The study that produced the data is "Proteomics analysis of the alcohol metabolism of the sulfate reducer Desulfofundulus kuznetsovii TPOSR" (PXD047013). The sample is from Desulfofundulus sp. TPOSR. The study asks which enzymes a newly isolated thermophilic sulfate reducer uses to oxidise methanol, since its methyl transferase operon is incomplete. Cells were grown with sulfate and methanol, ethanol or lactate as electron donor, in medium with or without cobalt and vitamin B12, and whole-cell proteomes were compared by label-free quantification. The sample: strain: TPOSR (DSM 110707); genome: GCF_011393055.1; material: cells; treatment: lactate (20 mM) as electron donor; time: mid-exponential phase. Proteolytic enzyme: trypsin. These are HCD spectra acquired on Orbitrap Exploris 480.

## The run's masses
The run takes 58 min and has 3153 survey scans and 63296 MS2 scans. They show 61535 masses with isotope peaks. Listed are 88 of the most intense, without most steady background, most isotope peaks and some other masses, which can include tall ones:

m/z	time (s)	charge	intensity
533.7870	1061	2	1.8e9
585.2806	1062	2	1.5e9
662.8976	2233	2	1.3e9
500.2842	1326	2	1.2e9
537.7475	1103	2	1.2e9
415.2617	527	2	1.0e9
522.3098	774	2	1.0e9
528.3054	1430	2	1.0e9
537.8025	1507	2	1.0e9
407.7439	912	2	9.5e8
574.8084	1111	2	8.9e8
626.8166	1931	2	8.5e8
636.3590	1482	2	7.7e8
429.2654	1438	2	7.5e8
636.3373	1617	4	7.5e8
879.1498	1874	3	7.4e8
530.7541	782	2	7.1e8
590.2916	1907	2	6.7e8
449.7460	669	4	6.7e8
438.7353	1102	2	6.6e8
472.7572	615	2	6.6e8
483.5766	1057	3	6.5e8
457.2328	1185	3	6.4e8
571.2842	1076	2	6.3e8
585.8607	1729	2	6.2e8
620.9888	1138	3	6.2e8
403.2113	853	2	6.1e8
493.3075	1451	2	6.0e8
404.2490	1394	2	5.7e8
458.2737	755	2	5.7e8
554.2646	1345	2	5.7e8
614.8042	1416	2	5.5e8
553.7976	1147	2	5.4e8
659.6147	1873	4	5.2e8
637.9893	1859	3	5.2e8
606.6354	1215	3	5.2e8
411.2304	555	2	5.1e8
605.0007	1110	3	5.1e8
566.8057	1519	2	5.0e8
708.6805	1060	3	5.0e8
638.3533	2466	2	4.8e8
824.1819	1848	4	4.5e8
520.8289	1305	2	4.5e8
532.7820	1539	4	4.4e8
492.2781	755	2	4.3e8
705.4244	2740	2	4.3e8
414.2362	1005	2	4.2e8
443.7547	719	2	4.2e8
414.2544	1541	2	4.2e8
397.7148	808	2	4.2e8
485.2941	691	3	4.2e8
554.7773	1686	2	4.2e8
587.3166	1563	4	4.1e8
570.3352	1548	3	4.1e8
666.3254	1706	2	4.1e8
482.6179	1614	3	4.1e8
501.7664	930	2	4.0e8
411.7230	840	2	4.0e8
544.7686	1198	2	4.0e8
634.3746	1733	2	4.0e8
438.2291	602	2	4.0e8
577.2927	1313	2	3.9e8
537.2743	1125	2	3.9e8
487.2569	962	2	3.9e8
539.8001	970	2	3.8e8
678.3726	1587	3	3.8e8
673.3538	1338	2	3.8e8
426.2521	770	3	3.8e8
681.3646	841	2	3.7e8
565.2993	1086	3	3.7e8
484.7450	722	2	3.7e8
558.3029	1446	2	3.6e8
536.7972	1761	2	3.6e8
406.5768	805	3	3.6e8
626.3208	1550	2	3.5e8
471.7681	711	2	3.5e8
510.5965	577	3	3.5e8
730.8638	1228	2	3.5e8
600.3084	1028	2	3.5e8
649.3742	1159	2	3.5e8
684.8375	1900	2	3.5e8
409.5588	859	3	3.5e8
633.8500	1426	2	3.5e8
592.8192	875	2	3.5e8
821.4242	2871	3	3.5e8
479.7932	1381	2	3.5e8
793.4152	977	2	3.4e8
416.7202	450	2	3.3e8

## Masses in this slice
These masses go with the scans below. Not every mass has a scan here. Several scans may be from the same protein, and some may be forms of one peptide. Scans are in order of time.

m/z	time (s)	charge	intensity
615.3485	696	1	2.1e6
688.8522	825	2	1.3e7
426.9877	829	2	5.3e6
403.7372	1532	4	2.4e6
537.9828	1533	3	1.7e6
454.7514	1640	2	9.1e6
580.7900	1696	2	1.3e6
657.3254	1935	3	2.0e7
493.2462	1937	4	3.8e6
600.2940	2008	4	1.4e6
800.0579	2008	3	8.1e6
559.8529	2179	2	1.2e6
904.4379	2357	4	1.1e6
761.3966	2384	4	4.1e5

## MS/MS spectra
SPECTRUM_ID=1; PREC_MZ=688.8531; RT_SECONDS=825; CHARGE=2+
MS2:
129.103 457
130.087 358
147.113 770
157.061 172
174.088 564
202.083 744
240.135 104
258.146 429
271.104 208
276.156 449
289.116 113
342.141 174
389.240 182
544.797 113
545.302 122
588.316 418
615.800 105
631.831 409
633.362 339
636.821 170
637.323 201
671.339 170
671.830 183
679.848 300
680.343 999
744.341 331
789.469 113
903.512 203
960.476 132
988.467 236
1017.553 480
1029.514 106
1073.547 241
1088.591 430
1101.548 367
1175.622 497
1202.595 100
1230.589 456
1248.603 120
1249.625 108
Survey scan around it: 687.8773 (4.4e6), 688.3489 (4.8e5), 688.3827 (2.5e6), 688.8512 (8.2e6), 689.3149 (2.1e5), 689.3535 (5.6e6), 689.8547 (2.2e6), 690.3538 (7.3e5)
Fragment assignments:
680.343 → parent-NH3++
147.113 → y1
202.083 → b2
174.088 → a2
1175.622 → y10
1017.553 → y8
129.103 → y1-H2O
1230.589 → b11
276.156 → y2
1088.591 → y9
258.146 → y2-H2O
588.316 → y10++
631.831 → y11++
1101.548 → b10
130.087 → y1-NH3
633.362 → y5
744.341 → b7
679.848 → parent-H2O++
1073.547 → a10
988.467 → b9
271.104 → b3-H2O
903.512 → y7
389.240 → y3
342.141 → b4-H2O
545.302 → y9++ isotope
544.797 → y9++
789.469 → y6
289.116 → b3
615.800 → b11++
1202.595 → a11
Candidates, best first:
* NSSANNRPFLEK: 99%
Source protein: DUF262 domain-containing protein (SAMN02745219_00395, A0A1M6BD35, Desulfofundulus thermosubterraneus)

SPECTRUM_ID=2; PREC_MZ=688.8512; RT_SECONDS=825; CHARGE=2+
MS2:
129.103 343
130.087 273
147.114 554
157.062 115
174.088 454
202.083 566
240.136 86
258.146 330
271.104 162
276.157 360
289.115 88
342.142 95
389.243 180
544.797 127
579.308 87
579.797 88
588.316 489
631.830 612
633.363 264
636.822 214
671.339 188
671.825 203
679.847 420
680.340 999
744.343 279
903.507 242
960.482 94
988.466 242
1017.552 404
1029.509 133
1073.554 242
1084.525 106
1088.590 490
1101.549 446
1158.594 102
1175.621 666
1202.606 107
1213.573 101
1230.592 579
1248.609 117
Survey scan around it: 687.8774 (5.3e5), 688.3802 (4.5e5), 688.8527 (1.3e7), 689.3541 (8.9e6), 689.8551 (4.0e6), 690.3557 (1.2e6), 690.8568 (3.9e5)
The same precursor as scan 1 and at about the same time. Recurring here: scan 1's y5, y7, y8, y9, y9++, y10, y10++ and y11++.
Fragment assignments:
680.340 → parent-NH3++
1175.621 → y10
631.830 → y11++
1230.592 → b11
202.083 → b2
147.114 → y1
1088.590 → y9
588.316 → y10++
174.088 → a2
1101.549 → b10
679.847 → parent-H2O++
1017.552 → y8
276.157 → y2
129.103 → y1-H2O
258.146 → y2-H2O
744.343 → b7
130.087 → y1-NH3
633.363 → y5
988.466 → b9
1073.554 → a10
903.507 → y7
389.243 → y3
271.104 → b3-H2O
544.797 → y9++
1084.525 → b10-NH3
1158.594 → y10-NH3
1213.573 → b11-NH3
342.142 → b4-H2O
579.797 → y10-NH3++
289.115 → b3
579.308 → y10-H2O++
Candidates, best first:
* NSSANNRPFLEK: 99%
Source protein: DUF262 domain-containing protein (SAMN02745219_00395, A0A1M6BD35, Desulfofundulus thermosubterraneus)

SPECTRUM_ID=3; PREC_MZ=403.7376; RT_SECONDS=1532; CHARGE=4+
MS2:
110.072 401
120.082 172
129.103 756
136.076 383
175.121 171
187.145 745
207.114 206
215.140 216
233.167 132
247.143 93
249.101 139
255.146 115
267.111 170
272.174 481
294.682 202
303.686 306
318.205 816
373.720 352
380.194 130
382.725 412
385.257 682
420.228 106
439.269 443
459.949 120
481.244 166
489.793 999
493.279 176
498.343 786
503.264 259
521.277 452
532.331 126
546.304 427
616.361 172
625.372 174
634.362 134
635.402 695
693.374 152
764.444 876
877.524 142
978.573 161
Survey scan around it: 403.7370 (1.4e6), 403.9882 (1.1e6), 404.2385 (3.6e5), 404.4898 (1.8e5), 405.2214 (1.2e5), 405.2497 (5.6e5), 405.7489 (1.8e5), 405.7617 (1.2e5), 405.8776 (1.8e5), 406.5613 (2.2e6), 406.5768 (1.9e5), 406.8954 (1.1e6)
Fragment assignments:
489.793 → y8++
764.444 → y6
318.205 → y5++
498.343 → y4
187.145 → internal TI-CO
635.402 → y5
385.257 → y3
272.174 → y2
521.277 → b5
439.269 → y7++
382.725 → y6++
110.072 → Imm-H
136.076 → Imm-Y
373.720 → y6-H2O++
503.264 → b5-H2O
215.140 → internal TI
207.114 → a2
493.279 → a5
625.372 → y11++
616.361 → y11-H2O++
175.121 → y1
267.111 → internal EH
481.244 → internal TIEH
978.573 → y8
877.524 → y7
249.101 → internal EH-H2O
634.362 → b6
380.194 → internal IEH
459.949 → y12+++
255.146 → y2-NH3
420.228 → b4
Candidates, best first:
* AYKGTITIEHILPR: 99%
Source protein: DUF262 domain-containing protein (SAMN02745219_00395, A0A1M6BD35, Desulfofundulus thermosubterraneus)

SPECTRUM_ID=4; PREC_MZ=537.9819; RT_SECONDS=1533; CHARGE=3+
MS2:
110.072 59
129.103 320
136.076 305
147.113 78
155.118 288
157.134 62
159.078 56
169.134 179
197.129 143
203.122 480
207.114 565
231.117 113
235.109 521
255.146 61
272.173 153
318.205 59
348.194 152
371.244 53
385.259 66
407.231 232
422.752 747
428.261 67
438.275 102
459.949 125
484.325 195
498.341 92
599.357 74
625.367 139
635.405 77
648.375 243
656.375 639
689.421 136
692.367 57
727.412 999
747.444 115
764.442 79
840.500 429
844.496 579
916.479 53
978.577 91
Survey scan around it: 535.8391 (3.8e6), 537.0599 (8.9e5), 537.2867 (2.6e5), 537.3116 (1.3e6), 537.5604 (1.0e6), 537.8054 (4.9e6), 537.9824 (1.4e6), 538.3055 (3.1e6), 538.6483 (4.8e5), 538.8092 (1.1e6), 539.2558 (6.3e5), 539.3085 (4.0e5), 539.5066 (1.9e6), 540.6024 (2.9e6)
Same neutral mass as scan 3, at another charge and at about the same time. The peaks in common include that scan's y3, y4, y5, y5++, y6, y8, y11++ and y12+++.
Fragment assignments:
207.114 → a2
235.109 → b2
136.076 → Imm-Y
272.173 → y2
625.367 → y11++
689.421 → y12++
459.949 → y12+++
498.341 → y4
978.577 → y8
764.442 → y6
635.405 → y5
385.259 → y3
255.146 → y2-NH3
318.205 → y5++
110.072 → Imm-H
Candidates, best first:
* AYKGTITIEHILPR: 99%
Source protein: DUF262 domain-containing protein (SAMN02745219_00395, A0A1M6BD35, Desulfofundulus thermosubterraneus)
Further peaks fit a co-eluting peptide: AYIAGDIVPR (2+), giving b3 348.194, y3 371.244, y4 484.325, y5 599.357, y6 656.375, y7 727.412, y8 840.500

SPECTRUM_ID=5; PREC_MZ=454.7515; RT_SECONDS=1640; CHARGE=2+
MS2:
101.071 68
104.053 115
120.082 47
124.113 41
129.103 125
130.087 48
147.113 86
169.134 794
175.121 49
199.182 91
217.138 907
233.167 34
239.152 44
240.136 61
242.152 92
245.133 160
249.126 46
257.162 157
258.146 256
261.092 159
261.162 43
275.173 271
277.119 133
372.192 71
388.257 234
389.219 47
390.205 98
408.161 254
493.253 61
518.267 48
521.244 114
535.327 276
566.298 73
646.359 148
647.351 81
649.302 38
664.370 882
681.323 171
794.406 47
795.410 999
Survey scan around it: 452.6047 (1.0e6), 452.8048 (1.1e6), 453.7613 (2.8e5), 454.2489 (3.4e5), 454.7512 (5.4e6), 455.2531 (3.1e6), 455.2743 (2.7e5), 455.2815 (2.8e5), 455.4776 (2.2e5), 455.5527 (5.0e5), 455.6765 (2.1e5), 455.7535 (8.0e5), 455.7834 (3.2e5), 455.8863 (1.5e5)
Fragment assignments:
795.410 → y6
217.138 → a2
664.370 → y5
535.327 → y4
275.173 → y2
258.146 → y2-NH3
408.161 → internal MEF
388.257 → y3
245.133 → b2
261.092 → internal ME
257.162 → y2-H2O
646.359 → y5-H2O
277.119 → internal EF
129.103 → y1-H2O
104.053 → Imm-M
521.244 → b4
390.205 → internal EFL
242.152 → internal LQ
147.113 → y1
372.192 → internal EFL-H2O
101.071 → Imm-Q
493.253 → a4
518.267 → internal EFLQ
130.087 → y1-NH3
120.082 → Imm-F
389.219 → internal FLQ
249.126 → internal EF-CO
261.162 → internal FL
233.167 → internal FL-CO
Candidates, best first:
* IMEFLQK: 99%
Source protein: DUF262 domain-containing protein (SAMN02745219_00395, A0A1M6BD35, Desulfofundulus thermosubterraneus)

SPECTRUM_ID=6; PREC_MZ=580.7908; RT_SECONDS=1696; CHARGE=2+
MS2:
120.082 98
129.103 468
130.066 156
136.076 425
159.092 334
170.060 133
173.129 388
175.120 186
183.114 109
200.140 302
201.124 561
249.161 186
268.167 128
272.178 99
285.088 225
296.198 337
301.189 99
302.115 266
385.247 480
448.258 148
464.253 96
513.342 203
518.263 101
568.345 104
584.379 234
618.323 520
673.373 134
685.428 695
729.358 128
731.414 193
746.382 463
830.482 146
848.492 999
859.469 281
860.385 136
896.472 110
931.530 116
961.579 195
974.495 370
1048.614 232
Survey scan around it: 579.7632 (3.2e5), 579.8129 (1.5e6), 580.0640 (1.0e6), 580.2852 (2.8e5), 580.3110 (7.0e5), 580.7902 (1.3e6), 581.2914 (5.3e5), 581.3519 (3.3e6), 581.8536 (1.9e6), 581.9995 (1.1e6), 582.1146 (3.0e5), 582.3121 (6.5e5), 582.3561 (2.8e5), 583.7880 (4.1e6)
Fragment assignments:
618.323 → y5
746.382 → y6
974.495 → y8
159.092 → Imm-W
859.469 → y7
302.115 → b2
175.120 → y1
729.358 → y6-NH3
Candidates, best first:
* WDIQSIQDR: 99%
Source protein: DUF262 domain-containing protein (SAMN02745219_00395, A0A1M6BD35, Desulfofundulus thermosubterraneus)

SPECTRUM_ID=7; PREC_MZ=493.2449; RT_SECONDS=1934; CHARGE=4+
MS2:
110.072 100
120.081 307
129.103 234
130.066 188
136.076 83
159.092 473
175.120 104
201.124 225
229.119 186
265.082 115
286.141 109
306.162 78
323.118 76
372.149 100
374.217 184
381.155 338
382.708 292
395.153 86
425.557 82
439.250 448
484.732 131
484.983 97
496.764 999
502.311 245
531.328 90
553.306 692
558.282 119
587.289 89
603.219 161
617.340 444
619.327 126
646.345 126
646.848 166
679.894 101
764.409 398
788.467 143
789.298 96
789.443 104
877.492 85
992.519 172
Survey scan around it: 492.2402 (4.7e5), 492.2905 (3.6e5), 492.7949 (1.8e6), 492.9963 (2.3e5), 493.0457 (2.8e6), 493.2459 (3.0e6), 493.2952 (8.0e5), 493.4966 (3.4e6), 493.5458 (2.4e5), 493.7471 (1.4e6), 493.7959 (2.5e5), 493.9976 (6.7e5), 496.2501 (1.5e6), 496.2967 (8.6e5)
Fragment assignments:
496.764 → y8++
553.306 → y9++
159.092 → Imm-W
439.250 → y7++
617.340 → y5
764.409 → y6
381.155 → internal HNE
120.081 → Imm-F
382.708 → y6++
502.311 → y4
201.124 → internal LD-CO
229.119 → internal LD
374.217 → y3
992.519 → y8
646.848 → y10++ isotope
646.345 → y10++
175.120 → y1
110.072 → Imm-H
877.492 → y7
Candidates, best first:
* NPSHNEWLDLFDKQAR: 99%
Source protein: DUF262 domain-containing protein (SAMN02745219_00395, A0A1M6BD35, Desulfofundulus thermosubterraneus)

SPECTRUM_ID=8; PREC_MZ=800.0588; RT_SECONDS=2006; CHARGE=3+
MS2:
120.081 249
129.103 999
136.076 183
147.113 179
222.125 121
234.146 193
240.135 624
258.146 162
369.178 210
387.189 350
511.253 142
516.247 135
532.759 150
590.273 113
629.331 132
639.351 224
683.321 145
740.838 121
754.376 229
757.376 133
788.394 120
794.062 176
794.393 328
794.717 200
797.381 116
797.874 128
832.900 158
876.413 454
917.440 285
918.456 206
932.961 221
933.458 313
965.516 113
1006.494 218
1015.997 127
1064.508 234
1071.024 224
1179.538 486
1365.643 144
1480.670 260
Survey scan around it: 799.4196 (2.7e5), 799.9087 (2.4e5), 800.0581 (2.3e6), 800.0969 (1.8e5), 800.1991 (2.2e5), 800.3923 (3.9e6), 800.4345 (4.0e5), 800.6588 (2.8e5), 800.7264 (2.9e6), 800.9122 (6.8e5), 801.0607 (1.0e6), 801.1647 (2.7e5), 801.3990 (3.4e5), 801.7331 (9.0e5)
Fragment assignments:
129.103 → y1-H2O
240.135 → b2-H2O
1179.538 → y9
876.413 → y15++
387.189 → b3
794.393 → parent-H2O+++ isotope
933.458 → y16++ isotope
917.440 → y7
1480.670 → y12
120.081 → Imm-F
1064.508 → y8
754.376 → y6
639.351 → y5
1071.024 → y18++
932.961 → y16++
1006.494 → y17++
369.178 → b3-H2O
234.146 → y2
136.076 → Imm-Y
147.113 → y1
794.062 → parent-H2O+++
258.146 → b2
832.900 → y14++
532.759 → y8++
683.321 → y11++
1365.643 → y11
511.253 → y4
516.247 → b4-H2O
629.331 → b5-H2O
740.838 → y12++
788.394 → b7-NH3
797.381 → y13++
590.273 → y9++
Candidates, best first:
* EKEFLSAIDSVDFYDKNYSK: 99%
Source protein: DUF262 domain-containing protein (SAMN02745219_00395, A0A1M6BD35, Desulfofundulus thermosubterraneus)

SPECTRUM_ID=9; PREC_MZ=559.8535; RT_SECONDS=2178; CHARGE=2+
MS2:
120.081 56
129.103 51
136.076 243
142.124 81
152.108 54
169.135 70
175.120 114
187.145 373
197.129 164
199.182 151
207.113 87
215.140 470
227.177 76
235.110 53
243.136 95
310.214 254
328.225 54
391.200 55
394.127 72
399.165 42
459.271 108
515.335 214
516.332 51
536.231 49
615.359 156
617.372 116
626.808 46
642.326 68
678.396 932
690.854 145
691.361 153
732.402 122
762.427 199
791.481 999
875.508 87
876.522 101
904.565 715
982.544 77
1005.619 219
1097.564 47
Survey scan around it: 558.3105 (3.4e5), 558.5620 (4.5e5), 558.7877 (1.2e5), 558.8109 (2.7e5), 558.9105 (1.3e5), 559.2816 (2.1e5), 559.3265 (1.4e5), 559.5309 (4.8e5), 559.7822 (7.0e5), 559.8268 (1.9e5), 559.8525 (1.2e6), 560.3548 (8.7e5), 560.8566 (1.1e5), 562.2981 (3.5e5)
Fragment assignments:
791.481 → y6
678.396 → y5
904.565 → y7
215.140 → b2
187.145 → a2
310.214 → b3-H2O
136.076 → Imm-Y
1005.619 → y8
515.335 → y4
197.129 → b2-H2O
199.182 → internal II-CO
175.120 → y1
227.177 → internal II
391.200 → internal IYN
328.225 → b3
Candidates, best first:
* LTIIYNIIR: 99%
Source protein: DUF262 domain-containing protein (SAMN02745219_00395, A0A1M6BD35, Desulfofundulus thermosubterraneus)

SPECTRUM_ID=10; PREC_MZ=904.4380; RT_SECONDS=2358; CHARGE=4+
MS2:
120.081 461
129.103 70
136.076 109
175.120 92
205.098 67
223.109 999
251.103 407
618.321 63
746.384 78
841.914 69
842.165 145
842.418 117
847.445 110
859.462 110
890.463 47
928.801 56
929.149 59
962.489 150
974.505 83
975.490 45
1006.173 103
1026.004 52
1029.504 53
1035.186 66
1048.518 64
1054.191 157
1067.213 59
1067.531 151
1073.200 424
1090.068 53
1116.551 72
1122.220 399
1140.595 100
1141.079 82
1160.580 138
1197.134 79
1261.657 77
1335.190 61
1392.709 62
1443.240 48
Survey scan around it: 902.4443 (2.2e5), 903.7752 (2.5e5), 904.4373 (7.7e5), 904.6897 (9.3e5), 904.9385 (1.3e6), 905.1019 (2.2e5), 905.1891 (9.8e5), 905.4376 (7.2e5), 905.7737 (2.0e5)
Relative to scan 6, the neutral mass is about 2454.16 Da heavier. Shared peaks include scan 6's y1, y5, y6, y7 and y8.
Fragment assignments:
223.109 → a2
120.081 → Imm-F
1073.200 → y27+++
251.103 → b2
1122.220 → y28+++
1054.191 → y26+++
962.489 → y23+++
842.165 → y28++++ isotope
1160.580 → y9
842.418 → y28++++ 2nd isotope
847.445 → y13++
859.462 → y7
136.076 → Imm-Y
1006.173 → y24+++
1140.595 → y18++
175.120 → y1
974.505 → y8
1197.134 → y19++
746.384 → y6
1261.657 → y20++
841.914 → y28++++
205.098 → internal FG
1035.186 → y25+++
618.321 → y5
1392.709 → y22++
1335.190 → y21++
928.801 → y22+++
1090.068 → y17++
1026.004 → y16++
1443.240 → y23++
890.463 → y21+++
Candidates, best first:
* SYFGGSMTDFELTKEIDKYNKWDIQSIQDR: 99%
Source protein: DUF262 domain-containing protein (SAMN02745219_00395, A0A1M6BD35, Desulfofundulus thermosubterraneus)

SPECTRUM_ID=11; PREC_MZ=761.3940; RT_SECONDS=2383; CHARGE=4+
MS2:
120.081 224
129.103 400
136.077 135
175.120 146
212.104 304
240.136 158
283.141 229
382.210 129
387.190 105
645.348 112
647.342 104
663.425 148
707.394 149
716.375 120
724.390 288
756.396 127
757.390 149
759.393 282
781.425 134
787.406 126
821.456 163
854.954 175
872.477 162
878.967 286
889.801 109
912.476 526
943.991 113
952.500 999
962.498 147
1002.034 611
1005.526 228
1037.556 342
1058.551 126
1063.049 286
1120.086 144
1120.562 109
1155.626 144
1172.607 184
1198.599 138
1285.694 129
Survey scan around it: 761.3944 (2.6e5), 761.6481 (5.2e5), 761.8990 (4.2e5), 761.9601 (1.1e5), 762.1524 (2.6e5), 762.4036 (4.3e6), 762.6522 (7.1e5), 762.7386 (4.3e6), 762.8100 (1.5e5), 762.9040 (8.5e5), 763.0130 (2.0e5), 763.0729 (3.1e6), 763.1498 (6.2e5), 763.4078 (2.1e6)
Relative to scan 8, this peptide measures about 644.39 Da heavier. The peaks in common include that scan's b3. Moved by the same mass, divided by the ion's charge: scan 8's y8++ to 854.954 (y13++ here), y9++ to 912.476 (y14++ here), y11++ to 1005.526 (y16++ here), y12++ to 1063.049 (y17++ here).
Fragment assignments:
912.476 → y14++
1063.049 → y17++
1005.526 → y16++
120.081 → Imm-F
854.954 → y13++
240.136 → b2-H2O
663.425 → y5
175.120 → y1
136.077 → Imm-Y
781.425 → y12++
787.406 → b7-H2O
716.375 → b6-H2O
1120.562 → b10
387.190 → b3
647.342 → b5
Candidates, best first:
* EKEFLSAIDSVDFYDKNYSKYVLLR: 90%
Source protein: DUF262 domain-containing protein (SAMN02745219_00395, A0A1M6BD35, Desulfofundulus thermosubterraneus)

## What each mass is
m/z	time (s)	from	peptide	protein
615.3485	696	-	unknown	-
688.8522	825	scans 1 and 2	NSSANNRPFLEK	DUF262 domain-containing protein (A0A1M6BD35)
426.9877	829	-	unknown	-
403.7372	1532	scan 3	AYKGTITIEHILPR	DUF262 domain-containing protein (A0A1M6BD35)
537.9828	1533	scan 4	AYKGTITIEHILPR	DUF262 domain-containing protein (A0A1M6BD35)
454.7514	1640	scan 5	IMEFLQK	DUF262 domain-containing protein (A0A1M6BD35)
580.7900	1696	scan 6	WDIQSIQDR	DUF262 domain-containing protein (A0A1M6BD35)
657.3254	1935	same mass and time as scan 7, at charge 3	NPSHNEWLDLFDKQAR	DUF262 domain-containing protein (A0A1M6BD35)
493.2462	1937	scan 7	NPSHNEWLDLFDKQAR	DUF262 domain-containing protein (A0A1M6BD35)
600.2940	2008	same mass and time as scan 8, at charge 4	EKEFLSAIDSVDFYDKNYSK	DUF262 domain-containing protein (A0A1M6BD35)
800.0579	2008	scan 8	EKEFLSAIDSVDFYDKNYSK	DUF262 domain-containing protein (A0A1M6BD35)
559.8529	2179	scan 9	LTIIYNIIR	DUF262 domain-containing protein (A0A1M6BD35)
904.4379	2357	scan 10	SYFGGSMTDFELTKEIDKYNKWDIQSIQDR	DUF262 domain-containing protein (A0A1M6BD35)
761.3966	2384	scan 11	EKEFLSAIDSVDFYDKNYSKYVLLR	DUF262 domain-containing protein (A0A1M6BD35)

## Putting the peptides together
- Scans 1, 2, 3, 4, 5, 6, 7, 8, 9, 10 and 11: 9 peptides of DUF262 domain-containing protein (SAMN02745219_00395, A0A1M6BD35, Desulfofundulus thermosubterraneus). These scans cover residues 367-373, 392-400, 423-447, 461-490, 508-519 and 522-551 of its 564 residues.